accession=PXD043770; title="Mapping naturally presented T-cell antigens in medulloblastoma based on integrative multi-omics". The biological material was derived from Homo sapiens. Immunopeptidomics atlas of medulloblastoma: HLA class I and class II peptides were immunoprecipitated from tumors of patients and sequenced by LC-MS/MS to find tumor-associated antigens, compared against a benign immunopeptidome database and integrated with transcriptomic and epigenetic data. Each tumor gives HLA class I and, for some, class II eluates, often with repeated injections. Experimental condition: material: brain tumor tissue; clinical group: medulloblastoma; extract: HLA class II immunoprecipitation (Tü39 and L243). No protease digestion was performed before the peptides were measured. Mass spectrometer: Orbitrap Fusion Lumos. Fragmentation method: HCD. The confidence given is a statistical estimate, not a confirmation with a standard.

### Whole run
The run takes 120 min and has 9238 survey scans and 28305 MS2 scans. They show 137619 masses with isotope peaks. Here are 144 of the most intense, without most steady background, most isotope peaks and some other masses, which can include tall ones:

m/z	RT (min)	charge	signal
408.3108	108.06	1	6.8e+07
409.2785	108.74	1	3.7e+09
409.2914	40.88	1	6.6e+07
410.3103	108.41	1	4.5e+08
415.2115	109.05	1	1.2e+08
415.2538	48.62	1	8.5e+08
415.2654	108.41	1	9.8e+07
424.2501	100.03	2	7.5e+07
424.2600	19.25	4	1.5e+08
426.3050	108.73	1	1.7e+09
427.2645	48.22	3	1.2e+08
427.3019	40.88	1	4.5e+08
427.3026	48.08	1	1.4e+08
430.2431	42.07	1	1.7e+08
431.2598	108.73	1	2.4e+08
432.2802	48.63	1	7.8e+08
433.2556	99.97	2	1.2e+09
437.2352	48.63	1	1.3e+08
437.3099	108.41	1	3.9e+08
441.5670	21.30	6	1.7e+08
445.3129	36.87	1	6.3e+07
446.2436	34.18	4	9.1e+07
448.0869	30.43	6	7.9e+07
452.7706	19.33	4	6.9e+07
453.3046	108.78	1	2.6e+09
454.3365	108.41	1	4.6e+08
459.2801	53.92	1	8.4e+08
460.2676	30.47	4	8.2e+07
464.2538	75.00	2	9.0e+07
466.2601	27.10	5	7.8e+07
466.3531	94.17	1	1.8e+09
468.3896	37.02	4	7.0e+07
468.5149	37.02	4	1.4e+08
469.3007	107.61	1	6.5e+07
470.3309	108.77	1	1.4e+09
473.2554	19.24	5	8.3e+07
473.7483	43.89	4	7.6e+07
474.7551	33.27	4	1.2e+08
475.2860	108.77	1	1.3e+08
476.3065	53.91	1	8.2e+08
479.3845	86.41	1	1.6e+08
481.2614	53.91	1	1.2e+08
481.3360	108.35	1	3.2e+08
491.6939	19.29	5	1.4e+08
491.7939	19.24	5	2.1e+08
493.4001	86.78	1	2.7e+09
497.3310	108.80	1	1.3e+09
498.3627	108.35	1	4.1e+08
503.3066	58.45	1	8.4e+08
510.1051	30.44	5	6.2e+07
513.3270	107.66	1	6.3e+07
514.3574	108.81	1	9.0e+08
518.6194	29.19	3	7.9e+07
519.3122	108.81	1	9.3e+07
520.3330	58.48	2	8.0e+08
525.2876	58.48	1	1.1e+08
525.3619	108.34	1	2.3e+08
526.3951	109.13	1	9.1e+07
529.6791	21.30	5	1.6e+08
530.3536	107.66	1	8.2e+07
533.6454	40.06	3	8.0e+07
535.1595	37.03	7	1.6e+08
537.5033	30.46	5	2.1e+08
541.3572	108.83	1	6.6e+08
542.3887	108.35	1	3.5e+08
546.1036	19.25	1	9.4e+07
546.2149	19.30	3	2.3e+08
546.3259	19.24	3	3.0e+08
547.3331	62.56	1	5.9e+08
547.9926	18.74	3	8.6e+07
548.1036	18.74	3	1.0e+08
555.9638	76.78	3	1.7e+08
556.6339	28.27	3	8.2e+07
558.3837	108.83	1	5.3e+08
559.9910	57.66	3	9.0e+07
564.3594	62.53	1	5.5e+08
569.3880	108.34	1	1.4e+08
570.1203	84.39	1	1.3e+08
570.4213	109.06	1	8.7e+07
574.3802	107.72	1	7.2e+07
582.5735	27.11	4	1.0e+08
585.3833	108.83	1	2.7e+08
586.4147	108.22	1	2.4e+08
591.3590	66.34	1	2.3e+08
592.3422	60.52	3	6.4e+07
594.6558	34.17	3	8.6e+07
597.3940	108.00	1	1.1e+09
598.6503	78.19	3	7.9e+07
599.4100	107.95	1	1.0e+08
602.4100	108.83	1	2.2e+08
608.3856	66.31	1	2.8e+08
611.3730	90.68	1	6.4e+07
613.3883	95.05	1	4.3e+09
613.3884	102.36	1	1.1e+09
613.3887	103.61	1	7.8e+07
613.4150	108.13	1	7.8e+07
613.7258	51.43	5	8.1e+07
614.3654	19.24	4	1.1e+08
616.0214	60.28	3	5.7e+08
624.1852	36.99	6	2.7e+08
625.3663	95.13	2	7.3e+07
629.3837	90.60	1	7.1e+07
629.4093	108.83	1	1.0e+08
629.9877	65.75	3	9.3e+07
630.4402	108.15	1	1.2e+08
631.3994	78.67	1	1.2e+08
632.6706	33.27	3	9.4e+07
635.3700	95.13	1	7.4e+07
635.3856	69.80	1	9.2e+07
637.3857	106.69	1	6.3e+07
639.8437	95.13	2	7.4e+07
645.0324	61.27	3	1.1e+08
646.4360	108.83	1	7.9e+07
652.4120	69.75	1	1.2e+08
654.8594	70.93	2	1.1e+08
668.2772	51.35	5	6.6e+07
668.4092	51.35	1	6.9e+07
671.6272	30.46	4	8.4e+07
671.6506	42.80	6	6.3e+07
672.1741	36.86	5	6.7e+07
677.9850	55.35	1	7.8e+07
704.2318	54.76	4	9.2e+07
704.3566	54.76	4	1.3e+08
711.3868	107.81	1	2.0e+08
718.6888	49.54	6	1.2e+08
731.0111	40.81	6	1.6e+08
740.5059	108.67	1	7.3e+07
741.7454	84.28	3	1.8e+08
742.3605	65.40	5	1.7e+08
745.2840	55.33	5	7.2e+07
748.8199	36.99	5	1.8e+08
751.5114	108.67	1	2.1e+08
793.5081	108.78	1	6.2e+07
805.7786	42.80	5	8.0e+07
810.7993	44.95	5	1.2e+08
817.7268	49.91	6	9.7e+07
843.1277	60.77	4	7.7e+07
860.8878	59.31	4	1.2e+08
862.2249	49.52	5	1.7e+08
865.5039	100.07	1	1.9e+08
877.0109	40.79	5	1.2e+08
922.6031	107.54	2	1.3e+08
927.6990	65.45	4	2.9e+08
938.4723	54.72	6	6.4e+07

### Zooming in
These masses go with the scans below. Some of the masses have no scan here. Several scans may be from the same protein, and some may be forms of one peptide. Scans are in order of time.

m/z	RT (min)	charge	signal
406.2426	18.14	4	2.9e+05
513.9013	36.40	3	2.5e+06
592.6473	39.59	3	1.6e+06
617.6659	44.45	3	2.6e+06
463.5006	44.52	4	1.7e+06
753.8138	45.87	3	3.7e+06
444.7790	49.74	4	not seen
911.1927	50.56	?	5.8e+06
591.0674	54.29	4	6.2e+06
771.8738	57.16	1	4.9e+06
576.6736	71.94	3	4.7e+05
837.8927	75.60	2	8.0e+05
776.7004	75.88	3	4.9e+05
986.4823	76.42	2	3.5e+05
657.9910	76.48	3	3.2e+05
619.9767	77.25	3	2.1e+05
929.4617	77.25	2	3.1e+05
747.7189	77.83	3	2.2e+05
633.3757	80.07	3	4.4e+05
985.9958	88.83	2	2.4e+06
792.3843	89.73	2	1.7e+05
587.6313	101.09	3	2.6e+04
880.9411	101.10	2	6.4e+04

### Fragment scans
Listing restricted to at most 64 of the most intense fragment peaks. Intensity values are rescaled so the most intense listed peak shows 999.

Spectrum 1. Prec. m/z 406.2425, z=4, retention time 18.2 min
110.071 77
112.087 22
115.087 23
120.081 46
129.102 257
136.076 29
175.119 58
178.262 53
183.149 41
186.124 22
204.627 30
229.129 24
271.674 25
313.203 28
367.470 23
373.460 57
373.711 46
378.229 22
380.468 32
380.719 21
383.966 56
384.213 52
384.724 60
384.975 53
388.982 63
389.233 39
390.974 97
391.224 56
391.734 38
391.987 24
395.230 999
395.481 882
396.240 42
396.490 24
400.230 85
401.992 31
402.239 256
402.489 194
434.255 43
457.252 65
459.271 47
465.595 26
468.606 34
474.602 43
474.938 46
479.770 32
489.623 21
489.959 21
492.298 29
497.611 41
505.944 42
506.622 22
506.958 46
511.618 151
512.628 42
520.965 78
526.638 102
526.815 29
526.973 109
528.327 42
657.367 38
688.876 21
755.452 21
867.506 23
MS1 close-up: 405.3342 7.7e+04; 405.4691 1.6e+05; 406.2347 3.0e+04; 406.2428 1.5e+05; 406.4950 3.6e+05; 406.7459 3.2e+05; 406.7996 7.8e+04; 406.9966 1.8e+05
Best candidate: RGKDIGKPIEKGPRA (confidence 0.90)
From: Endothelial differentiation-related factor 1 (EDF1, O60869)
Assigned peaks:
110.071 77 unassigned
112.087 22 imm(R-NH3)
115.087 23 unassigned
120.081 46 unassigned
129.102 257 unassigned
136.076 29 unassigned
175.119 58 unassigned
178.262 53 unassigned
183.149 41 unassigned
186.124 22 unassigned
204.627 30 unassigned
229.129 24 b4++
271.674 25 unassigned
313.203 28 unassigned
367.470 23 unassigned
373.460 57 unassigned
373.711 46 unassigned
378.229 22 b7++
380.468 32 unassigned
380.719 21 unassigned
383.966 56 unassigned
384.213 52 unassigned
384.724 60 unassigned
384.975 53 unassigned
388.982 63 unassigned
389.233 39 unassigned
390.974 97 unassigned
391.224 56 unassigned
391.734 38 unassigned
391.987 24 unassigned
395.230 999 unassigned
395.481 882 unassigned
396.240 42 unassigned
396.490 24 unassigned
400.230 85 y4
401.992 31 unassigned
402.239 256 unassigned
402.489 194 unassigned
434.255 43 y8++
457.252 65 b4
459.271 47 unassigned
465.595 26 unassigned
468.606 34 unassigned
474.602 43 unassigned
474.938 46 unassigned
479.770 32 unassigned
489.623 21 unassigned
489.959 21 unassigned
492.298 29 unassigned
497.611 41 unassigned
505.944 42 unassigned
506.622 22 unassigned
506.958 46 unassigned
511.618 151 unassigned
512.628 42 unassigned
520.965 78 unassigned
526.638 102 unassigned
526.815 29 y10++
526.973 109 unassigned
528.327 42 y5
657.367 38 y6
688.876 21 unassigned
755.452 21 b7
867.506 23 y8

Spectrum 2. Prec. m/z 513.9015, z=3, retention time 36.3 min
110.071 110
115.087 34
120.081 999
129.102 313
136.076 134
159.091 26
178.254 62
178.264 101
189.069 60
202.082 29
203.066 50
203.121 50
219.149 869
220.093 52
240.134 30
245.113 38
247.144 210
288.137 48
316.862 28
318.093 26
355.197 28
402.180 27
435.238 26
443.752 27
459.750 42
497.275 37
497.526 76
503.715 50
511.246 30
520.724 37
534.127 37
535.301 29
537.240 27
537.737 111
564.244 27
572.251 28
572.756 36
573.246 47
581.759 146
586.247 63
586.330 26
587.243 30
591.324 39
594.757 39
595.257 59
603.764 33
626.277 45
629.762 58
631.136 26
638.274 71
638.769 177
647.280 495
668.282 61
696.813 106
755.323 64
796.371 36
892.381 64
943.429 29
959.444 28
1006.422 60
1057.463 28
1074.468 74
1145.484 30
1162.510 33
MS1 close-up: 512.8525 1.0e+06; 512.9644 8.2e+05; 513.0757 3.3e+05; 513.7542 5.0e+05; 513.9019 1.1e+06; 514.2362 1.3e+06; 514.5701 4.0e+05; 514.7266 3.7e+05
Best candidate: FVMGVNHEKYDNS (confidence 0.99)
From: Glyceraldehyde-3-phosphate dehydrogenase (GAPDH, P04406)
Assigned peaks:
110.071 110 imm(H)
115.087 34 unassigned
120.081 999 imm(F)
129.102 313 unassigned
136.076 134 imm(Y)
159.091 26 unassigned
178.254 62 unassigned
178.264 101 unassigned
189.069 60 internal MG
202.082 29 y2-H2O
203.066 50 y2-NH3
203.121 50 unassigned
219.149 869 a2
220.093 52 y2
240.134 30 unassigned
245.113 38 unassigned
247.144 210 b2
288.137 48 internal VMG
316.862 28 unassigned
318.093 26 y3-NH3
355.197 28 unassigned
402.180 27 internal MGVN
435.238 26 unassigned
443.752 27 unassigned
459.750 42 unassigned
497.275 37 unassigned
497.526 76 unassigned
503.715 50 y8++
511.246 30 unassigned
520.724 37 unassigned
534.127 37 unassigned
535.301 29 unassigned
537.240 27 unassigned
537.737 111 unassigned
564.244 27 unassigned
572.251 28 unassigned
572.756 36 y10-H2O++
573.246 47 y10-NH3++
581.759 146 y10++
586.247 63 unassigned
586.330 26 unassigned
587.243 30 unassigned
591.324 39 unassigned
594.757 39 unassigned
595.257 59 unassigned
603.764 33 unassigned
626.277 45 y5
629.762 58 unassigned
631.136 26 unassigned
638.274 71 y11-H2O++
638.769 177 y11-NH3++
647.280 495 y11++
668.282 61 unassigned
696.813 106 y12++
755.323 64 y6
796.371 36 unassigned
892.381 64 y7
943.429 29 unassigned
959.444 28 unassigned
1006.422 60 y8
1057.463 28 unassigned
1074.468 74 unassigned
1145.484 30 y10-NH3
1162.510 33 y10

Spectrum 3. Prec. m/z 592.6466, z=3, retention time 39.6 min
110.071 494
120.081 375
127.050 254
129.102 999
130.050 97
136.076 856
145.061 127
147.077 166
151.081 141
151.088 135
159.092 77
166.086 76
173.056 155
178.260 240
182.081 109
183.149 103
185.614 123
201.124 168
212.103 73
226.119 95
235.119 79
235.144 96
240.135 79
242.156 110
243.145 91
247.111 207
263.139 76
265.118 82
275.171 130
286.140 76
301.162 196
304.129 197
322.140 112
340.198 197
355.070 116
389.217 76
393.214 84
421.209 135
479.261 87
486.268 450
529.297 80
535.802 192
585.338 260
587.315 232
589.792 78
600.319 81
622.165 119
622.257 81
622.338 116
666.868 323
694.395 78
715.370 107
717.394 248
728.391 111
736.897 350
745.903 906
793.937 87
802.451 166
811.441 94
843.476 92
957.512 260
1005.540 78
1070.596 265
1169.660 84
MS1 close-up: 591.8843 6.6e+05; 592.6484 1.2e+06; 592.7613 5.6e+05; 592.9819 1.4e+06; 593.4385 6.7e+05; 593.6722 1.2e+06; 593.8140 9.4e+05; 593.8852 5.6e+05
Best candidate: GDLGTYVINKQTPNKQ (confidence 0.99)
From: Frataxin, mitochondrial (FXN, Q16595)
Assigned peaks:
110.071 494 unassigned
120.081 375 unassigned
127.050 254 unassigned
129.102 999 unassigned
130.050 97 y1-NH3
136.076 856 imm(Y)
145.061 127 a2
147.077 166 y1
151.081 141 unassigned
151.088 135 unassigned
159.092 77 unassigned
166.086 76 unassigned
173.056 155 b2
178.260 240 unassigned
182.081 109 unassigned
183.149 103 unassigned
185.614 123 unassigned
201.124 168 unassigned
212.103 73 internal PN
226.119 95 unassigned
235.119 79 unassigned
235.144 96 internal YV-CO
240.135 79 unassigned
242.156 110 unassigned
243.145 91 internal NK
247.111 207 unassigned
263.139 76 internal YV
265.118 82 internal TY
275.171 130 y2
286.140 76 b3
301.162 196 unassigned
304.129 197 internal GTY-H2O
322.140 112 internal GTY
340.198 197 internal PNK
355.070 116 unassigned
389.217 76 y3
393.214 84 unassigned
421.209 135 internal GTYV
479.261 87 y8++
486.268 450 y4
529.297 80 unassigned
535.802 192 y9++
585.338 260 y10++
587.315 232 y5
589.792 78 unassigned
600.319 81 unassigned
622.165 119 unassigned
622.257 81 unassigned
622.338 116 unassigned
666.868 323 y11++
694.395 78 unassigned
715.370 107 y6
717.394 248 y12++
728.391 111 unassigned
736.897 350 y13-H2O++
745.903 906 y13++
793.937 87 y14-NH3++
802.451 166 y14++
811.441 94 unassigned
843.476 92 y7
957.512 260 y8
1005.540 78 unassigned
1070.596 265 y9
1169.660 84 y10

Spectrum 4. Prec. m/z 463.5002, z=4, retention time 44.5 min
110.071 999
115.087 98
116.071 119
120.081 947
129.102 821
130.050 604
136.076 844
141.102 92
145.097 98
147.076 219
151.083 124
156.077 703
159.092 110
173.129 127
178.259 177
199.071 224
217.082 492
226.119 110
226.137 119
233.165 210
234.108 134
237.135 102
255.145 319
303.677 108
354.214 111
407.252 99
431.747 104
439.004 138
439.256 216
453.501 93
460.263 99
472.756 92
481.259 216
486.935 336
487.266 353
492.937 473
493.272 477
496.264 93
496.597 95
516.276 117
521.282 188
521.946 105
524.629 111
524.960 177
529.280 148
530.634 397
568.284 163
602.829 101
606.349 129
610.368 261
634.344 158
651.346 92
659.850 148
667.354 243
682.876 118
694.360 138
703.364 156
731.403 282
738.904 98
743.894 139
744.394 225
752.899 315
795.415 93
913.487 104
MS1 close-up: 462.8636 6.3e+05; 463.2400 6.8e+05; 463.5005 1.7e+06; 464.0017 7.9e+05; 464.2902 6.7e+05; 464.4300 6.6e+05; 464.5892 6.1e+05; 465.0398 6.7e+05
Best candidate: EARKLWEYKNSVISQ (confidence 0.98)
From: Leucine--tRNA ligase, mitochondrial (LARS2, Q15031)
Assigned peaks:
110.071 999 unassigned
115.087 98 unassigned
116.071 119 unassigned
120.081 947 unassigned
129.102 821 unassigned
130.050 604 y1-NH3
136.076 844 imm(Y)
141.102 92 unassigned
145.097 98 unassigned
147.076 219 y1
151.083 124 unassigned
156.077 703 unassigned
159.092 110 imm(W)
173.129 127 unassigned
178.259 177 unassigned
199.071 224 unassigned
217.082 492 y2-NH3
226.119 110 unassigned
226.137 119 unassigned
233.165 210 unassigned
234.108 134 y2
237.135 102 unassigned
255.145 319 unassigned
303.677 108 unassigned
354.214 111 unassigned
407.252 99 unassigned
431.747 104 unassigned
439.004 138 unassigned
439.256 216 unassigned
453.501 93 unassigned
460.263 99 unassigned
472.756 92 unassigned
481.259 216 unassigned
486.935 336 unassigned
487.266 353 unassigned
492.937 473 unassigned
493.272 477 unassigned
496.264 93 unassigned
496.597 95 unassigned
516.276 117 unassigned
521.282 188 unassigned
521.946 105 unassigned
524.629 111 unassigned
524.960 177 unassigned
529.280 148 unassigned
530.634 397 unassigned
568.284 163 unassigned
602.829 101 b9++
606.349 129 unassigned
610.368 261 unassigned
634.344 158 unassigned
651.346 92 unassigned
659.850 148 b10++
667.354 243 unassigned
682.876 118 unassigned
694.360 138 b11-H2O++
703.364 156 b11++
731.403 282 unassigned
738.904 98 unassigned
743.894 139 b12-H2O++
744.394 225 b12-H2O++ isotope
752.899 315 b12++
795.415 93 unassigned
913.487 104 b7

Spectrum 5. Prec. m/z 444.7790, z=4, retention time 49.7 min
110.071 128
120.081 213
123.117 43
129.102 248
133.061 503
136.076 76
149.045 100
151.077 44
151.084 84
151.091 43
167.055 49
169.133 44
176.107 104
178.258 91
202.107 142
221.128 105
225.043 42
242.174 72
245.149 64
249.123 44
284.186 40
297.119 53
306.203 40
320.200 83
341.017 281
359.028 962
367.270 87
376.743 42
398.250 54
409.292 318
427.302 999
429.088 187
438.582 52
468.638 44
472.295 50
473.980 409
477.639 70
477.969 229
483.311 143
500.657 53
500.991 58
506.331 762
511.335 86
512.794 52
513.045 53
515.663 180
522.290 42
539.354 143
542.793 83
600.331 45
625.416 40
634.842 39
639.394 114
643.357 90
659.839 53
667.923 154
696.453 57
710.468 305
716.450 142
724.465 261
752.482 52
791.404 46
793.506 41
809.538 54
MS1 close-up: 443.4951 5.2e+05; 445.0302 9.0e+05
Best candidate: IRQIQLAKRLNLPVN (confidence 0.99)
From: Deoxyribonuclease TATDN3 (TATDN3, Q17R31)
Assigned peaks:
110.071 128 unassigned
120.081 213 unassigned
123.117 43 unassigned
129.102 248 unassigned
133.061 503 y1
136.076 76 unassigned
149.045 100 unassigned
151.077 44 unassigned
151.084 84 unassigned
151.091 43 unassigned
167.055 49 unassigned
169.133 44 unassigned
176.107 104 unassigned
178.258 91 unassigned
202.107 142 unassigned
221.128 105 unassigned
225.043 42 unassigned
242.174 72 unassigned
245.149 64 unassigned
249.123 44 unassigned
284.186 40 unassigned
297.119 53 unassigned
306.203 40 unassigned
320.200 83 b5++
341.017 281 unassigned
359.028 962 unassigned
367.270 87 unassigned
376.743 42 b6++
398.250 54 b3
409.292 318 unassigned
427.302 999 unassigned
429.088 187 unassigned
438.582 52 unassigned
468.638 44 unassigned
472.295 50 unassigned
473.980 409 unassigned
477.639 70 unassigned
477.969 229 unassigned
483.311 143 b12+++
500.657 53 unassigned
500.991 58 unassigned
506.331 762 unassigned
511.335 86 b4
512.794 52 unassigned
513.045 53 unassigned
515.663 180 b13+++
522.290 42 unassigned
539.354 143 unassigned
542.793 83 unassigned
600.331 45 unassigned
625.416 40 unassigned
634.842 39 unassigned
639.394 114 b5
643.357 90 unassigned
659.839 53 unassigned
667.923 154 b11++
696.453 57 unassigned
710.468 305 unassigned
716.450 142 unassigned
724.465 261 b12++
752.482 52 b6
791.404 46 unassigned
793.506 41 unassigned
809.538 54 unassigned

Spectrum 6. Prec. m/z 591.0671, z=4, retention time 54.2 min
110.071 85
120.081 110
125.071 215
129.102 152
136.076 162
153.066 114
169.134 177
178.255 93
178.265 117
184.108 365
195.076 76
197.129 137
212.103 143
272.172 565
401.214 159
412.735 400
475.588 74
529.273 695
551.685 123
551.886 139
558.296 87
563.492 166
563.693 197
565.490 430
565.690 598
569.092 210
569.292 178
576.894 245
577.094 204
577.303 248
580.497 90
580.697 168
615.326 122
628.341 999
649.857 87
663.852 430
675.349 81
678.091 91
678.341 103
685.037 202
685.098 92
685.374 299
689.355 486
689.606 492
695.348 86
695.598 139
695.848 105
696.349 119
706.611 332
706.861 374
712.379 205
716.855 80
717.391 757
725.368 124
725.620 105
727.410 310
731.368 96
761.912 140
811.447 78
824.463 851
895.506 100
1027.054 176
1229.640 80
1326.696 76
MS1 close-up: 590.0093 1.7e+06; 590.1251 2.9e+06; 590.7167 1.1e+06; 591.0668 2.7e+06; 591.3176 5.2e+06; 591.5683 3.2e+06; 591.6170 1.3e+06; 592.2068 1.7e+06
Best candidate: NPPPTIRWFKNDAPVVQEPR (confidence 0.90)
From: Inactive tyrosine-protein kinase transmembrane receptor ROR1 (ROR1, Q01973)
Assigned peaks:
110.071 85 unassigned
120.081 110 imm(F)
125.071 215 unassigned
129.102 152 unassigned
136.076 162 unassigned
153.066 114 unassigned
169.134 177 internal PV-CO
178.255 93 unassigned
178.265 117 unassigned
184.108 365 a2
195.076 76 b2-NH3
197.129 137 internal PV
212.103 143 b2
272.172 565 y2
401.214 159 y3
412.735 400 y7++
475.588 74 unassigned
529.273 695 y4
551.685 123 unassigned
551.886 139 unassigned
558.296 87 unassigned
563.492 166 unassigned
563.693 197 unassigned
565.490 430 unassigned
565.690 598 unassigned
569.092 210 unassigned
569.292 178 unassigned
576.894 245 unassigned
577.094 204 unassigned
577.303 248 unassigned
580.497 90 unassigned
580.697 168 unassigned
615.326 122 unassigned
628.341 999 y5
649.857 87 unassigned
663.852 430 unassigned
675.349 81 unassigned
678.091 91 unassigned
678.341 103 unassigned
685.037 202 y17+++
685.098 92 unassigned
685.374 299 y17+++ isotope
689.355 486 unassigned
689.606 492 unassigned
695.348 86 unassigned
695.598 139 unassigned
695.848 105 unassigned
696.349 119 unassigned
706.611 332 unassigned
706.861 374 unassigned
712.379 205 unassigned
716.855 80 unassigned
717.391 757 y18+++
725.368 124 b12-NH3++
725.620 105 unassigned
727.410 310 y6
731.368 96 unassigned
761.912 140 unassigned
811.447 78 unassigned
824.463 851 y7
895.506 100 y8
1027.054 176 y17++
1229.640 80 unassigned
1326.696 76 unassigned

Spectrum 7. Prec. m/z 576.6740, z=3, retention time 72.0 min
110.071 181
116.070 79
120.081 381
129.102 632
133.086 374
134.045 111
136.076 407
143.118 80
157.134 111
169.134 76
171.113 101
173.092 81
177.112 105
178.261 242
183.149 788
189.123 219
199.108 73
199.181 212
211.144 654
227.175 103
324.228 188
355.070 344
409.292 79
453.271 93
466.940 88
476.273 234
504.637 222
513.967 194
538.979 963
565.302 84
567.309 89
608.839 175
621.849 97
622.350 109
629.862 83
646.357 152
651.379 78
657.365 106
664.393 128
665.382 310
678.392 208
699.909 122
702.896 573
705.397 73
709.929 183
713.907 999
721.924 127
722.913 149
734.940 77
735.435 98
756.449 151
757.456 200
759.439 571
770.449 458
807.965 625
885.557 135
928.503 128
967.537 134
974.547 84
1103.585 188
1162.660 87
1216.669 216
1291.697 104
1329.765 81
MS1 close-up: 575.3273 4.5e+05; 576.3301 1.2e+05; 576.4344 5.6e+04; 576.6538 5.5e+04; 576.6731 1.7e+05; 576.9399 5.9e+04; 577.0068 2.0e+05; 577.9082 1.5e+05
Best candidate: LPIIENYKDRLLAIG (confidence 0.99)
From: Deoxyribonuclease TATDN3 (TATDN3, Q17R31)
Assigned peaks:
110.071 181 unassigned
116.070 79 unassigned
120.081 381 unassigned
129.102 632 unassigned
133.086 374 unassigned
134.045 111 unassigned
136.076 407 imm(Y)
143.118 80 unassigned
157.134 111 unassigned
169.134 76 unassigned
171.113 101 y2-H2O
173.092 81 unassigned
177.112 105 unassigned
178.261 242 unassigned
183.149 788 a2
189.123 219 y2
199.108 73 unassigned
199.181 212 unassigned
211.144 654 b2
227.175 103 unassigned
324.228 188 b3
355.070 344 unassigned
409.292 79 unassigned
453.271 93 internal PIIE
466.940 88 unassigned
476.273 234 unassigned
504.637 222 unassigned
513.967 194 unassigned
538.979 963 y14+++
565.302 84 unassigned
567.309 89 unassigned
608.839 175 unassigned
621.849 97 b10++
622.350 109 b10++ isotope
629.862 83 unassigned
646.357 152 y11++
651.379 78 unassigned
657.365 106 unassigned
664.393 128 unassigned
665.382 310 unassigned
678.392 208 b11++
699.909 122 unassigned
702.896 573 y12++
705.397 73 unassigned
709.929 183 unassigned
713.907 999 unassigned
721.924 127 unassigned
722.913 149 unassigned
734.940 77 unassigned
735.435 98 unassigned
756.449 151 unassigned
757.456 200 y7
759.439 571 y13++
770.449 458 b13++
807.965 625 y14++
885.557 135 y8
928.503 128 unassigned
967.537 134 unassigned
974.547 84 unassigned
1103.585 188 unassigned
1162.660 87 y10
1216.669 216 unassigned
1291.697 104 y11
1329.765 81 unassigned

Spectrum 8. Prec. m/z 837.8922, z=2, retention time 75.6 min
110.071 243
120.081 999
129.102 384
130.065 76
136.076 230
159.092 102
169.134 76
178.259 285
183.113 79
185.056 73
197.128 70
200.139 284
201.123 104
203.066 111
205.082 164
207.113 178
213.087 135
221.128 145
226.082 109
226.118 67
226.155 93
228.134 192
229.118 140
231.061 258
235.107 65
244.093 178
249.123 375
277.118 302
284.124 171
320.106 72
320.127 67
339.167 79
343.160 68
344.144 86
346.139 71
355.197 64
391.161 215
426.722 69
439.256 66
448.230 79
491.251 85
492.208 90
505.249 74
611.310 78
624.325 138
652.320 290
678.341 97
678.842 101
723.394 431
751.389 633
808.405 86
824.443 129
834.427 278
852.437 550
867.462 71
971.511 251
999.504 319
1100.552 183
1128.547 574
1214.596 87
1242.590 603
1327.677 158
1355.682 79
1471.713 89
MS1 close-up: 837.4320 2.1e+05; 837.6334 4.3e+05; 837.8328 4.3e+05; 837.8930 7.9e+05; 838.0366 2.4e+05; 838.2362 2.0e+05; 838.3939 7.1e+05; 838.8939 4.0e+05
Best candidate: SRGFGFVTFENIDDA (confidence 0.99)
From: Cold-inducible RNA-binding protein (CIRBP, Q14011)
Assigned peaks:
110.071 243 unassigned
120.081 999 imm(F)
129.102 384 unassigned
130.065 76 unassigned
136.076 230 unassigned
159.092 102 unassigned
169.134 76 unassigned
178.259 285 unassigned
183.113 79 internal VT-H2O
185.056 73 unassigned
197.128 70 unassigned
200.139 284 internal NI-CO
201.123 104 internal VT
203.066 111 internal DD-CO
205.082 164 y2
207.113 178 unassigned
213.087 135 unassigned
221.128 145 internal TF-CO
226.082 109 internal EN-H2O
226.118 67 unassigned
226.155 93 unassigned
228.134 192 internal NI
229.118 140 internal ID
231.061 258 internal DD
235.107 65 unassigned
244.093 178 internal EN
249.123 375 internal TF
277.118 302 internal FE
284.124 171 unassigned
320.106 72 y3
320.127 67 unassigned
339.167 79 unassigned
343.160 68 internal NID
344.144 86 internal IDD
346.139 71 unassigned
355.197 64 unassigned
391.161 215 internal FEN
426.722 69 b8++
439.256 66 unassigned
448.230 79 b4
491.251 85 b9-H2O++
492.208 90 internal TFEN
505.249 74 b5
611.310 78 unassigned
624.325 138 a6
652.320 290 b6
678.341 97 b12++
678.842 101 b12++ isotope
723.394 431 a7
751.389 633 b7
808.405 86 unassigned
824.443 129 a8
834.427 278 b8-H2O
852.437 550 b8
867.462 71 unassigned
971.511 251 a9
999.504 319 b9
1100.552 183 a10
1128.547 574 b10
1214.596 87 a11
1242.590 603 b11
1327.677 158 a12
1355.682 79 b12
1471.713 89 unassigned

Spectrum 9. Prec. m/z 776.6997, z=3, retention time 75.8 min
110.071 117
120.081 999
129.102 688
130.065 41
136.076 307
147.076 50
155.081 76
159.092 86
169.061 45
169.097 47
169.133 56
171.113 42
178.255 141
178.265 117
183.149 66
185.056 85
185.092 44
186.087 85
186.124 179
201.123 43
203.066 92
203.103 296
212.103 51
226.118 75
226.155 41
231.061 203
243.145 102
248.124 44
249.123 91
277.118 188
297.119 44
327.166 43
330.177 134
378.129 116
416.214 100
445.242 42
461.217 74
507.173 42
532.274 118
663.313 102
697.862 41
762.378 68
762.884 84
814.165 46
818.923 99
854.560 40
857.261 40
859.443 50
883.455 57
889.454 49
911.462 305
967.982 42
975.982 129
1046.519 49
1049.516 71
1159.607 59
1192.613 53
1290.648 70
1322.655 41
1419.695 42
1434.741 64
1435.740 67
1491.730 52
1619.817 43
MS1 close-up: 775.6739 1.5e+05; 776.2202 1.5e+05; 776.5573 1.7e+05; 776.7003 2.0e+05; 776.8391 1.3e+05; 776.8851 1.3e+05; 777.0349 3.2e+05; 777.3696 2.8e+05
Best candidate: DDFEGQLESDRFLLMSGGKPS (confidence 0.99)
From: Reelin (RELN, P78509)
Assigned peaks:
110.071 117 unassigned
120.081 999 imm(F)
129.102 688 unassigned
130.065 41 unassigned
136.076 307 unassigned
147.076 50 unassigned
155.081 76 unassigned
159.092 86 unassigned
169.061 45 unassigned
169.097 47 unassigned
169.133 56 unassigned
171.113 42 unassigned
178.255 141 unassigned
178.265 117 unassigned
183.149 66 unassigned
185.056 85 unassigned
185.092 44 y2-H2O
186.087 85 internal GQ
186.124 179 internal GK
201.123 43 unassigned
203.066 92 a2
203.103 296 y2
212.103 51 unassigned
226.118 75 unassigned
226.155 41 internal KP
231.061 203 b2
243.145 102 internal GGK
248.124 44 unassigned
249.123 91 internal FE-CO
277.118 188 internal FE
297.119 44 unassigned
327.166 43 unassigned
330.177 134 internal SGGK
378.129 116 b3
416.214 100 unassigned
445.242 42 y5
461.217 74 unassigned
507.173 42 b4
532.274 118 y6
663.313 102 y7
697.862 41 y13++
762.378 68 y14++
762.884 84 y14++ isotope
814.165 46 unassigned
818.923 99 y15++
854.560 40 unassigned
857.261 40 unassigned
859.443 50 unassigned
883.455 57 unassigned
889.454 49 unassigned
911.462 305 y17++
967.982 42 unassigned
975.982 129 y18++
1046.519 49 unassigned
1049.516 71 y19++
1159.607 59 unassigned
1192.613 53 unassigned
1290.648 70 y12-NH3
1322.655 41 unassigned
1419.695 42 unassigned
1434.741 64 unassigned
1435.740 67 unassigned
1491.730 52 unassigned
1619.817 43 y15-NH3

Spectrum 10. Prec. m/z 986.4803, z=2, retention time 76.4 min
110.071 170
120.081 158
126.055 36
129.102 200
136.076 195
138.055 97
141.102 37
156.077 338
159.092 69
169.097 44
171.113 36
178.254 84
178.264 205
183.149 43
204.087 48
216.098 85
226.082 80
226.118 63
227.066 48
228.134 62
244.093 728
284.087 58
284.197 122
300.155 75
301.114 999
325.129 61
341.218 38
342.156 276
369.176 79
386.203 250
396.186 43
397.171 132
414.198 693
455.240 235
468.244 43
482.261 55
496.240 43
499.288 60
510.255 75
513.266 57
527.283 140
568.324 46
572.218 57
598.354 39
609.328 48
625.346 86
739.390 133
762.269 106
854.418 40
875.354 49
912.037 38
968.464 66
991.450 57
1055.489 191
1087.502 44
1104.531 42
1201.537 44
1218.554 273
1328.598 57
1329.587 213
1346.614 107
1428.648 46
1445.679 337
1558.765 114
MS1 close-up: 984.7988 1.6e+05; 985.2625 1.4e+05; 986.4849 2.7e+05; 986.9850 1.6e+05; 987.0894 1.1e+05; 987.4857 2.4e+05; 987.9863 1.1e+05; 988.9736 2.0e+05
Best candidate: NEGLIVQYSNDNGILWH (confidence 0.99)
From: Reelin (RELN, P78509)
Assigned peaks:
110.071 170 imm(H)
120.081 158 unassigned
126.055 36 unassigned
129.102 200 unassigned
136.076 195 imm(Y)
138.055 97 unassigned
141.102 37 unassigned
156.077 338 y1
159.092 69 imm(W)
169.097 44 unassigned
171.113 36 internal GL
178.254 84 unassigned
178.264 205 unassigned
183.149 43 unassigned
204.087 48 unassigned
216.098 85 a2
226.082 80 b2-H2O
226.118 63 unassigned
227.066 48 b2-NH3
228.134 62 internal VQ
244.093 728 b2
284.087 58 b3-NH3
284.197 122 internal GLI
300.155 75 internal EGL
301.114 999 b3
325.129 61 unassigned
341.218 38 internal IVQ
342.156 276 y2
369.176 79 unassigned
386.203 250 a4
396.186 43 b4-H2O
397.171 132 b4-NH3
414.198 693 b4
455.240 235 y3
468.244 43 unassigned
482.261 55 unassigned
496.240 43 unassigned
499.288 60 a5
510.255 75 b5-NH3
513.266 57 unassigned
527.283 140 b5
568.324 46 y4
572.218 57 unassigned
598.354 39 unassigned
609.328 48 b6-NH3
625.346 86 y5
739.390 133 y6
762.269 106 unassigned
854.418 40 y7
875.354 49 unassigned
912.037 38 unassigned
968.464 66 y8
991.450 57 unassigned
1055.489 191 y9
1087.502 44 unassigned
1104.531 42 unassigned
1201.537 44 y10-NH3
1218.554 273 y10
1328.598 57 y11-H2O
1329.587 213 unassigned
1346.614 107 y11
1428.648 46 y12-NH3
1445.679 337 y12
1558.765 114 y13

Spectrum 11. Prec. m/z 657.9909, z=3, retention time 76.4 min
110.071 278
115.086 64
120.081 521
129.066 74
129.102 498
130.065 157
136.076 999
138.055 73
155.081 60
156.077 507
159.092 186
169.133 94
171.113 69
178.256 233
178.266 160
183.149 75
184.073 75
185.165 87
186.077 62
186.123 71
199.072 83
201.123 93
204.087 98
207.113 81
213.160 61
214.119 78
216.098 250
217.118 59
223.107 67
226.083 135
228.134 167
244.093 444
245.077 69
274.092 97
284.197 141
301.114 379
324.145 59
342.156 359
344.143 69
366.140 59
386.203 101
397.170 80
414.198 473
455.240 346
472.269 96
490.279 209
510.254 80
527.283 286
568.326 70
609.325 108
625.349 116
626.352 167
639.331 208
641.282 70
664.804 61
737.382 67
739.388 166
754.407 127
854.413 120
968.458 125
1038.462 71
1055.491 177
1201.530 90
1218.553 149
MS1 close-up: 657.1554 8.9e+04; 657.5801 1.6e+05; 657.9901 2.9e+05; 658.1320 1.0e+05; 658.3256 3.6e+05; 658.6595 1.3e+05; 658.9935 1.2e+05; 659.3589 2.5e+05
The same neutral mass as scan 10, in a different charge state and at about the same time. The peaks in common include scan 10's y3, y4, y5, y6, y7, y8, y9 and y10.
Best candidate: NEGLIVQYSNDNGILWH (confidence 0.99)
From: Reelin (RELN, P78509)
Assigned peaks:
110.071 278 imm(H)
115.086 64 unassigned
120.081 521 unassigned
129.066 74 unassigned
129.102 498 unassigned
130.065 157 unassigned
136.076 999 imm(Y)
138.055 73 unassigned
155.081 60 unassigned
156.077 507 y1
159.092 186 imm(W)
169.133 94 unassigned
171.113 69 internal GL
178.256 233 unassigned
178.266 160 unassigned
183.149 75 unassigned
184.073 75 unassigned
185.165 87 internal IV-CO
186.077 62 unassigned
186.123 71 unassigned
199.072 83 unassigned
201.123 93 unassigned
204.087 98 unassigned
207.113 81 unassigned
213.160 61 internal IV
214.119 78 unassigned
216.098 250 a2
217.118 59 unassigned
223.107 67 unassigned
226.083 135 b2-H2O
228.134 167 internal VQ
244.093 444 b2
245.077 69 unassigned
274.092 97 unassigned
284.197 141 internal GLI
301.114 379 b3
324.145 59 y2-H2O
342.156 359 y2
344.143 69 unassigned
366.140 59 unassigned
386.203 101 a4
397.170 80 b4-NH3
414.198 473 b4
455.240 346 y3
472.269 96 unassigned
490.279 209 unassigned
510.254 80 b5-NH3
527.283 286 b5
568.326 70 y4
609.325 108 b6-NH3
625.349 116 y5
626.352 167 b6
639.331 208 unassigned
641.282 70 unassigned
664.804 61 y11-H2O++
737.382 67 b7-NH3
739.388 166 y6
754.407 127 b7
854.413 120 y7
968.458 125 y8
1038.462 71 y9-NH3
1055.491 177 y9
1201.530 90 y10-NH3
1218.553 149 y10

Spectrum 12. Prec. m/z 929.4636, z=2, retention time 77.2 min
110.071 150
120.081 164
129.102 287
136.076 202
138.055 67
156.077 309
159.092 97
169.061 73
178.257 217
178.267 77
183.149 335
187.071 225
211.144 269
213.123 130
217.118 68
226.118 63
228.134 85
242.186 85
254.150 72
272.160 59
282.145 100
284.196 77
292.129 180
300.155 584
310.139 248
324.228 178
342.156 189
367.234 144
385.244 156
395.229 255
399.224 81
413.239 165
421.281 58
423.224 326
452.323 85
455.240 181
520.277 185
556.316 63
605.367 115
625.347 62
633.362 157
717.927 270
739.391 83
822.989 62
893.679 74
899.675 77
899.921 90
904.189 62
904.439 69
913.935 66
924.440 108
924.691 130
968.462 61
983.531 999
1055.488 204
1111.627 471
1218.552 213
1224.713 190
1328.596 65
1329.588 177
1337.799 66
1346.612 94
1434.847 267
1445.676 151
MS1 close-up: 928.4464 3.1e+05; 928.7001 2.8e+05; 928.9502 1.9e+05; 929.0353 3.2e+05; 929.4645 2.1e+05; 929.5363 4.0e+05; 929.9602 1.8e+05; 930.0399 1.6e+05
Compared with scan 10, the neutral mass is about 114.03 Da lighter. The peaks in common include that scan's y3, y5, y6, y8, y9, y10, y11 and y12. Shifted by that mass: scan 10's b5 to 413.239 (b4 here).
Best candidate: EGLIVQYSNDNGILWH (confidence 0.99)
From: Reelin (RELN, P78509)
Assigned peaks:
110.071 150 imm(H)
120.081 164 unassigned
129.102 287 unassigned
136.076 202 imm(Y)
138.055 67 unassigned
156.077 309 y1
159.092 97 imm(W)
169.061 73 b2-H2O
178.257 217 unassigned
178.267 77 unassigned
183.149 335 unassigned
187.071 225 b2
211.144 269 unassigned
213.123 130 unassigned
217.118 68 unassigned
226.118 63 unassigned
228.134 85 unassigned
242.186 85 unassigned
254.150 72 unassigned
272.160 59 a3
282.145 100 b3-H2O
284.196 77 internal GLI
292.129 180 unassigned
300.155 584 b3
310.139 248 unassigned
324.228 178 unassigned
342.156 189 y2
367.234 144 unassigned
385.244 156 a4
395.229 255 b4-H2O
399.224 81 unassigned
413.239 165 b4
421.281 58 unassigned
423.224 326 unassigned
452.323 85 unassigned
455.240 181 y3
520.277 185 unassigned
556.316 63 unassigned
605.367 115 unassigned
625.347 62 y5
633.362 157 unassigned
717.927 270 unassigned
739.391 83 y6
822.989 62 unassigned
893.679 74 unassigned
899.675 77 unassigned
899.921 90 unassigned
904.189 62 unassigned
904.439 69 unassigned
913.935 66 unassigned
924.440 108 unassigned
924.691 130 unassigned
968.462 61 y8
983.531 999 unassigned
1055.488 204 y9
1111.627 471 unassigned
1218.552 213 y10
1224.713 190 unassigned
1328.596 65 y11-H2O
1329.588 177 y11-NH3
1337.799 66 unassigned
1346.612 94 y11
1434.847 267 unassigned
1445.676 151 y12

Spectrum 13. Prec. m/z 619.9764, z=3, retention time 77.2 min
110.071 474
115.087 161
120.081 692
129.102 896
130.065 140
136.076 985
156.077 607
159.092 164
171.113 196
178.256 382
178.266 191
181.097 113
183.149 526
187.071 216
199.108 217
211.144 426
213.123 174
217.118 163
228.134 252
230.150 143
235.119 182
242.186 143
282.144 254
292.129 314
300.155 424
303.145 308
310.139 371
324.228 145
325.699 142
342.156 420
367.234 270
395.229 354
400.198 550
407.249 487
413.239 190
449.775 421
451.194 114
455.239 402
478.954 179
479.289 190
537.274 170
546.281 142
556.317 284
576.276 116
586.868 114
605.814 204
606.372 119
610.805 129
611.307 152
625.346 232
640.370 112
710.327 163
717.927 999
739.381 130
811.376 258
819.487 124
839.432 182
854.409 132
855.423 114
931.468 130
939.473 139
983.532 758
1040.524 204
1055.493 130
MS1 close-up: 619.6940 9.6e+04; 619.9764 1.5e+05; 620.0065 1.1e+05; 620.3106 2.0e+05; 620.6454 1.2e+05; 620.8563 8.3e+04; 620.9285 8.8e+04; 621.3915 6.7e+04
Same neutral mass as scan 12, at another charge and at about the same time. The peaks in common include scan 12's b3, b4, y1, y2, y3, y5, y6 and y9.
Best candidate: EGLIVQYSNDNGILWH (confidence 0.99)
From: Reelin (RELN, P78509)
Assigned peaks:
110.071 474 imm(H)
115.087 161 unassigned
120.081 692 unassigned
129.102 896 unassigned
130.065 140 unassigned
136.076 985 imm(Y)
156.077 607 y1
159.092 164 imm(W)
171.113 196 unassigned
178.256 382 unassigned
178.266 191 unassigned
181.097 113 unassigned
183.149 526 unassigned
187.071 216 b2
199.108 217 unassigned
211.144 426 unassigned
213.123 174 unassigned
217.118 163 unassigned
228.134 252 unassigned
230.150 143 unassigned
235.119 182 unassigned
242.186 143 unassigned
282.144 254 b3-H2O
292.129 314 unassigned
300.155 424 b3
303.145 308 unassigned
310.139 371 unassigned
324.228 145 unassigned
325.699 142 unassigned
342.156 420 y2
367.234 270 unassigned
395.229 354 b4-H2O
400.198 550 unassigned
407.249 487 unassigned
413.239 190 b4
449.775 421 unassigned
451.194 114 unassigned
455.239 402 y3
478.954 179 unassigned
479.289 190 unassigned
537.274 170 unassigned
546.281 142 unassigned
556.317 284 unassigned
576.276 116 unassigned
586.868 114 unassigned
605.814 204 unassigned
606.372 119 unassigned
610.805 129 unassigned
611.307 152 unassigned
625.346 232 y5
640.370 112 b6
710.327 163 unassigned
717.927 999 unassigned
739.381 130 y6
811.376 258 unassigned
819.487 124 unassigned
839.432 182 unassigned
854.409 132 y7
855.423 114 unassigned
931.468 130 unassigned
939.473 139 unassigned
983.532 758 unassigned
1040.524 204 unassigned
1055.493 130 y9

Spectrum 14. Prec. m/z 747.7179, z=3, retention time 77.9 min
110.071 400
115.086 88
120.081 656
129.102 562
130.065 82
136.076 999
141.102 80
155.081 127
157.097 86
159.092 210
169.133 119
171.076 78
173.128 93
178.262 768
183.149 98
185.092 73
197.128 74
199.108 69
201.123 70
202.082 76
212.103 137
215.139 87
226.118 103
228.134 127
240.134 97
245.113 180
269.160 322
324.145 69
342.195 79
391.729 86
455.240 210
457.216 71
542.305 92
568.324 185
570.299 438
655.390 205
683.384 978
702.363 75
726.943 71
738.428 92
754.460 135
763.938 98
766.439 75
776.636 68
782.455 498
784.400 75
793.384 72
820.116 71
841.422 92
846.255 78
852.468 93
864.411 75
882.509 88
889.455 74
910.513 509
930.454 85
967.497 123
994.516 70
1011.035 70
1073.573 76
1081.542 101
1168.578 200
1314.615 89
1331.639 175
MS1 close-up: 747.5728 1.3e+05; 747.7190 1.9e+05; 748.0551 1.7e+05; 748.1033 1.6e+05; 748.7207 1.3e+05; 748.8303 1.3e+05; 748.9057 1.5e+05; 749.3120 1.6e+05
Best candidate: RNEGLIVQYSNDNGILWHL (confidence 0.99)
From: Reelin (RELN, P78509)
Assigned peaks:
110.071 400 imm(H)
115.086 88 unassigned
120.081 656 unassigned
129.102 562 unassigned
130.065 82 unassigned
136.076 999 imm(Y)
141.102 80 unassigned
155.081 127 unassigned
157.097 86 unassigned
159.092 210 imm(W)
169.133 119 unassigned
171.076 78 unassigned
173.128 93 unassigned
178.262 768 unassigned
183.149 98 unassigned
185.092 73 unassigned
197.128 74 unassigned
199.108 69 unassigned
201.123 70 unassigned
202.082 76 internal SN
212.103 137 unassigned
215.139 87 unassigned
226.118 103 unassigned
228.134 127 internal VQ
240.134 97 unassigned
245.113 180 unassigned
269.160 322 y2
324.145 69 internal WH
342.195 79 b6++
391.729 86 b7++
455.240 210 y3
457.216 71 b4
542.305 92 a5
568.324 185 y4
570.299 438 b5
655.390 205 a6
683.384 978 b6
702.363 75 unassigned
726.943 71 unassigned
738.428 92 y6
754.460 135 a7
763.938 98 unassigned
766.439 75 unassigned
776.636 68 unassigned
782.455 498 b7
784.400 75 unassigned
793.384 72 unassigned
820.116 71 unassigned
841.422 92 unassigned
846.255 78 unassigned
852.468 93 y7
864.411 75 unassigned
882.509 88 a8
889.455 74 unassigned
910.513 509 b8
930.454 85 unassigned
967.497 123 y8
994.516 70 unassigned
1011.035 70 unassigned
1073.573 76 b9
1081.542 101 y9
1168.578 200 y10
1314.615 89 y11-NH3
1331.639 175 y11

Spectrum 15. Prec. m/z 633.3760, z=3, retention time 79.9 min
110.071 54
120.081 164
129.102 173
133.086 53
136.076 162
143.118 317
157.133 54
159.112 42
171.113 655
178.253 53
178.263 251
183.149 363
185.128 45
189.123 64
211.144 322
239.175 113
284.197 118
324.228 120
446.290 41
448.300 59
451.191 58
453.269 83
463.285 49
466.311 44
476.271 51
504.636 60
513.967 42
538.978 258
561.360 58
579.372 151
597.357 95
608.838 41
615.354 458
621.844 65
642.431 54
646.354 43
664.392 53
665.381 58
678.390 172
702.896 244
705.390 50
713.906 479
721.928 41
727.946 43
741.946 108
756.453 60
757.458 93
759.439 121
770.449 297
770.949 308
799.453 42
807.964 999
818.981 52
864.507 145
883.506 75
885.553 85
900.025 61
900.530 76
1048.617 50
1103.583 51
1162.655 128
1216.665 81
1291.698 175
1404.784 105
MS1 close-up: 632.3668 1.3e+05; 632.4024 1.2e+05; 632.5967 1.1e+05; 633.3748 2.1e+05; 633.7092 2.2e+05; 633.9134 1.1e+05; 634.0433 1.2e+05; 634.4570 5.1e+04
Against scan 7, the neutral mass is about 170.11 Da heavier. The peaks in common include that scan's y8, y10, y11, y11++, y12++, y13++, y14++ and y14+++.
Best candidate: VALPIIENYKDRLLAIG (confidence 0.99)
From: Deoxyribonuclease TATDN3 (TATDN3, Q17R31)
Assigned peaks:
110.071 54 unassigned
120.081 164 unassigned
129.102 173 unassigned
133.086 53 unassigned
136.076 162 imm(Y)
143.118 317 a2
157.133 54 internal AL-CO
159.112 42 unassigned
171.113 655 b2
178.253 53 unassigned
178.263 251 unassigned
183.149 363 internal LP-CO
185.128 45 internal AL
189.123 64 y2
211.144 322 internal LP
239.175 113 unassigned
284.197 118 b3
324.228 120 internal LPI
446.290 41 unassigned
448.300 59 unassigned
451.191 58 unassigned
453.269 83 internal PIIE
463.285 49 unassigned
466.311 44 unassigned
476.271 51 unassigned
504.636 60 unassigned
513.967 42 unassigned
538.978 258 y14+++
561.360 58 unassigned
579.372 151 unassigned
597.357 95 unassigned
608.838 41 unassigned
615.354 458 unassigned
621.844 65 unassigned
642.431 54 y6
646.354 43 y11++
664.392 53 unassigned
665.381 58 unassigned
678.390 172 unassigned
702.896 244 y12++
705.390 50 unassigned
713.906 479 unassigned
721.928 41 unassigned
727.946 43 unassigned
741.946 108 unassigned
756.453 60 unassigned
757.458 93 y7
759.439 121 y13++
770.449 297 unassigned
770.949 308 unassigned
799.453 42 y14-NH3++
807.964 999 y14++
818.981 52 unassigned
864.507 145 y15++
883.506 75 unassigned
885.553 85 y8
900.025 61 y16++
900.530 76 y16++ isotope
1048.617 50 y9
1103.583 51 unassigned
1162.655 128 y10
1216.665 81 unassigned
1291.698 175 y11
1404.784 105 y12

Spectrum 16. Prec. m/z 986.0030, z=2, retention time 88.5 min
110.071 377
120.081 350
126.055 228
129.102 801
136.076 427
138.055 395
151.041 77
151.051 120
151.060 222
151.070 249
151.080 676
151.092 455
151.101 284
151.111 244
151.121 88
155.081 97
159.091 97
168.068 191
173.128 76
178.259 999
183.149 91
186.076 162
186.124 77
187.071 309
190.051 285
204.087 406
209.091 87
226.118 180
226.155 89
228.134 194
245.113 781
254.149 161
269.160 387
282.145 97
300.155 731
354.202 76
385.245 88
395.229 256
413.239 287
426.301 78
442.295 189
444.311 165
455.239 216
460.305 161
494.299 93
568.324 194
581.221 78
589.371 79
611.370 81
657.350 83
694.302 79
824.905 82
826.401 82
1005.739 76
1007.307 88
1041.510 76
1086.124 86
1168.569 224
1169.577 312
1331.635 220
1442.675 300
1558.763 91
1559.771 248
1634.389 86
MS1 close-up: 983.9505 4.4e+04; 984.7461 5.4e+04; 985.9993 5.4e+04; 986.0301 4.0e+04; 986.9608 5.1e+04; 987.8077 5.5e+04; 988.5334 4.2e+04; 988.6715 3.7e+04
Compared with scan 12, the neutral mass is about 113.08 Da heavier. The peaks in common include scan 12's b2, b3 and b4. Shifted by that mass: that scan's y1 to 269.160 (y2 here), y2 to 455.239 (y3 here), y3 to 568.324 (y4 here), y9 to 1168.569 (y10 here), y10 to 1331.635 (y11 here).
Best candidate: EGLIVQYSNDNGILWHL (confidence 0.99)
From: Reelin (RELN, P78509)
Assigned peaks:
110.071 377 imm(H)
120.081 350 unassigned
126.055 228 unassigned
129.102 801 unassigned
136.076 427 imm(Y)
138.055 395 unassigned
151.041 77 unassigned
151.051 120 unassigned
151.060 222 unassigned
151.070 249 unassigned
151.080 676 unassigned
151.092 455 unassigned
151.101 284 unassigned
151.111 244 unassigned
151.121 88 unassigned
155.081 97 unassigned
159.091 97 imm(W)
168.068 191 unassigned
173.128 76 unassigned
178.259 999 unassigned
183.149 91 unassigned
186.076 162 unassigned
186.124 77 unassigned
187.071 309 b2
190.051 285 unassigned
204.087 406 unassigned
209.091 87 unassigned
226.118 180 unassigned
226.155 89 unassigned
228.134 194 unassigned
245.113 781 unassigned
254.149 161 unassigned
269.160 387 y2
282.145 97 b3-H2O
300.155 731 b3
354.202 76 unassigned
385.245 88 a4
395.229 256 b4-H2O
413.239 287 b4
426.301 78 unassigned
442.295 189 unassigned
444.311 165 unassigned
455.239 216 y3
460.305 161 unassigned
494.299 93 b5-H2O
568.324 194 y4
581.221 78 unassigned
589.371 79 unassigned
611.370 81 unassigned
657.350 83 unassigned
694.302 79 unassigned
824.905 82 unassigned
826.401 82 unassigned
1005.739 76 unassigned
1007.307 88 unassigned
1041.510 76 unassigned
1086.124 86 unassigned
1168.569 224 y10
1169.577 312 y10 isotope
1331.635 220 y11
1442.675 300 y12-NH3
1558.763 91 y13
1559.771 248 unassigned
1634.389 86 unassigned

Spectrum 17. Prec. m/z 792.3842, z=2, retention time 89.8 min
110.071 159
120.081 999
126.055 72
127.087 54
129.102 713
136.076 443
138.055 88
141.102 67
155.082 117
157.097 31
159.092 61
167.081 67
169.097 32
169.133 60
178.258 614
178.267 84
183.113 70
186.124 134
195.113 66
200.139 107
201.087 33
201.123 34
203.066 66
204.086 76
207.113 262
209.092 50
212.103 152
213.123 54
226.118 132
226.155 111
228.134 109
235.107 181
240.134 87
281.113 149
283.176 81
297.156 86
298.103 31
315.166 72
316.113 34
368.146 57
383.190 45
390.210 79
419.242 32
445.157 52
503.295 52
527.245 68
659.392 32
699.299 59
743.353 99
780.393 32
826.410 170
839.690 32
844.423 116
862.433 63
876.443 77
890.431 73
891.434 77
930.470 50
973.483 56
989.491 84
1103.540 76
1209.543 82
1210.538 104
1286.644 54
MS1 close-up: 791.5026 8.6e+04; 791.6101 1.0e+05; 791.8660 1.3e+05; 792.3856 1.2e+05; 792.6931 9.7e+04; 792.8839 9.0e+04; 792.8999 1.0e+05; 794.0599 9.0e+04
Best candidate: (ac)-ASDEGKLFVGGLSFD (confidence 0.99)
From: Cold-inducible RNA-binding protein (CIRBP, Q14011)
Assigned peaks:
110.071 159 unassigned
120.081 999 imm(F)
126.055 72 unassigned
127.087 54 unassigned
129.102 713 unassigned
136.076 443 unassigned
138.055 88 unassigned
141.102 67 unassigned
155.082 117 unassigned
157.097 31 unassigned
159.092 61 unassigned
167.081 67 unassigned
169.097 32 unassigned
169.133 60 unassigned
178.258 614 unassigned
178.267 84 unassigned
183.113 70 unassigned
186.124 134 unassigned
195.113 66 unassigned
200.139 107 unassigned
201.087 33 b2
201.123 34 unassigned
203.066 66 unassigned
204.086 76 unassigned
207.113 262 unassigned
209.092 50 unassigned
212.103 152 unassigned
213.123 54 unassigned
226.118 132 unassigned
226.155 111 unassigned
228.134 109 internal GGL
235.107 181 unassigned
240.134 87 unassigned
281.113 149 y2
283.176 81 unassigned
297.156 86 internal EGK-H2O
298.103 31 b3-H2O
315.166 72 internal EGK
316.113 34 b3
368.146 57 y3
383.190 45 unassigned
390.210 79 unassigned
419.242 32 unassigned
445.157 52 b4
503.295 52 unassigned
527.245 68 unassigned
659.392 32 unassigned
699.299 59 unassigned
743.353 99 b7
780.393 32 unassigned
826.410 170 unassigned
839.690 32 unassigned
844.423 116 unassigned
862.433 63 a8
876.443 77 unassigned
890.431 73 b8
891.434 77 b8 isotope
930.470 50 unassigned
973.483 56 unassigned
989.491 84 b9
1103.540 76 b11
1209.543 82 unassigned
1210.538 104 unassigned
1286.644 54 b13-NH3

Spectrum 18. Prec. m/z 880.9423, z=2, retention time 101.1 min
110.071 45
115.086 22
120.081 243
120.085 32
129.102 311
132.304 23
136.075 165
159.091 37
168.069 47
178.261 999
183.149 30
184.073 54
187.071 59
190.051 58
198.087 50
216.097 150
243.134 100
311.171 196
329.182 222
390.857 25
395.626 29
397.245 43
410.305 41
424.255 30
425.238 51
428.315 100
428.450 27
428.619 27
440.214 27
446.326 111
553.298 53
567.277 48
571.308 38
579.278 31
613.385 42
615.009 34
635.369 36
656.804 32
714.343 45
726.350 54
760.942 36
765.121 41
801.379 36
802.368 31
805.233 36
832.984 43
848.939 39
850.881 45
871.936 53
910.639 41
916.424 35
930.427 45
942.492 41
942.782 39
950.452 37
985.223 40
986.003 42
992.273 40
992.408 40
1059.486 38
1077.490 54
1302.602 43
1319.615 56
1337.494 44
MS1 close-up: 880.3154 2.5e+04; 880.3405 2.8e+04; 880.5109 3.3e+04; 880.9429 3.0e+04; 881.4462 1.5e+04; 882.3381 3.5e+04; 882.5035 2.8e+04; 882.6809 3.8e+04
Best candidate: QSLIELFESFKSFEG (confidence 0.99)
From: Clathrin heavy chain 1 (CLTC, Q00610)
Assigned peaks:
110.071 45 unassigned
115.086 22 unassigned
120.081 243 imm(F)
120.085 32 unassigned
129.102 311 unassigned
132.304 23 unassigned
136.075 165 unassigned
159.091 37 unassigned
168.069 47 unassigned
178.261 999 unassigned
183.149 30 unassigned
184.073 54 unassigned
187.071 59 y2-H2O
190.051 58 unassigned
198.087 50 b2-H2O
216.097 150 b2
243.134 100 unassigned
311.171 196 b3-H2O
329.182 222 b3
390.857 25 unassigned
395.626 29 unassigned
397.245 43 unassigned
410.305 41 unassigned
424.255 30 b4-H2O
425.238 51 b4-NH3
428.315 100 unassigned
428.450 27 unassigned
428.619 27 unassigned
440.214 27 unassigned
446.326 111 unassigned
553.298 53 b5-H2O
567.277 48 y5
571.308 38 b5
579.278 31 unassigned
613.385 42 unassigned
615.009 34 unassigned
635.369 36 unassigned
656.804 32 unassigned
714.343 45 y6
726.350 54 unassigned
760.942 36 unassigned
765.121 41 unassigned
801.379 36 y7
802.368 31 unassigned
805.233 36 unassigned
832.984 43 unassigned
848.939 39 unassigned
850.881 45 unassigned
871.936 53 precursor-H2O++
910.639 41 unassigned
916.424 35 unassigned
930.427 45 y8
942.492 41 b8-H2O
942.782 39 unassigned
950.452 37 unassigned
985.223 40 unassigned
986.003 42 unassigned
992.273 40 unassigned
992.408 40 unassigned
1059.486 38 y9-H2O
1077.490 54 y9
1302.602 43 unassigned
1319.615 56 y11
1337.494 44 unassigned

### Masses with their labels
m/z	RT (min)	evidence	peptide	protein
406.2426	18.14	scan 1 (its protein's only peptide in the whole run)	RGKDIGKPIEKGPRA	EDF1 (rests on one peptide)
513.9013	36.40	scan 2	FVMGVNHEKYDNS	GAPDH
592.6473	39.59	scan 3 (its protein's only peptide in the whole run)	GDLGTYVINKQTPNKQ	FXN (rests on one peptide)
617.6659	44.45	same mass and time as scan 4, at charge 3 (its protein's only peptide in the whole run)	EARKLWEYKNSVISQ	LARS2 (rests on one peptide)
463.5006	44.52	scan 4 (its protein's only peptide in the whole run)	EARKLWEYKNSVISQ	LARS2 (rests on one peptide)
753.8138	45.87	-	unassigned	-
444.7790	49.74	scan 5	IRQIQLAKRLNLPVN	TATDN3
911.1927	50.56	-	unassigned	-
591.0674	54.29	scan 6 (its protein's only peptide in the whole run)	NPPPTIRWFKNDAPVVQEPR	ROR1 (rests on one peptide)
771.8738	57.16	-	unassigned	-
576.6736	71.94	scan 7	LPIIENYKDRLLAIG	TATDN3
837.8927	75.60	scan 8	SRGFGFVTFENIDDA	CIRBP
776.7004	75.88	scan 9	DDFEGQLESDRFLLMSGGKPS	RELN
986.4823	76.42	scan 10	NEGLIVQYSNDNGILWH	RELN
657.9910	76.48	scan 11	NEGLIVQYSNDNGILWH	RELN
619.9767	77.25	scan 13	EGLIVQYSNDNGILWH	RELN
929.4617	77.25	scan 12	EGLIVQYSNDNGILWH	RELN
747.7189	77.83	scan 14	RNEGLIVQYSNDNGILWHL	RELN
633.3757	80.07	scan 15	VALPIIENYKDRLLAIG	TATDN3
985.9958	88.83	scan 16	EGLIVQYSNDNGILWHL	RELN
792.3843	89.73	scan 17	(ac)-ASDEGKLFVGGLSFD	CIRBP
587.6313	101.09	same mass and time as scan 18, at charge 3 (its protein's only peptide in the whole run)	QSLIELFESFKSFEG	CLTC (rests on one peptide)
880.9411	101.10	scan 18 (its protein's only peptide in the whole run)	QSLIELFESFKSFEG	CLTC (rests on one peptide)

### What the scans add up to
- Scans 5, 7 and 15: 3 peptides of Deoxyribonuclease TATDN3 (TATDN3, Q17R31). These scans cover residues 90-106 and 131-145 of its 274 residues.
- Scans 8 and 17: 2 peptides of Cold-inducible RNA-binding protein (CIRBP, Q14011). These scans cover residues 2-16 and 46-60 of its 172 residues.
- Scans 9, 10, 11, 12, 13, 14 and 16: 5 peptides of Reelin (RELN, P78509). These scans cover residues 1527-1545 and 2171-2191 of its 3460 residues.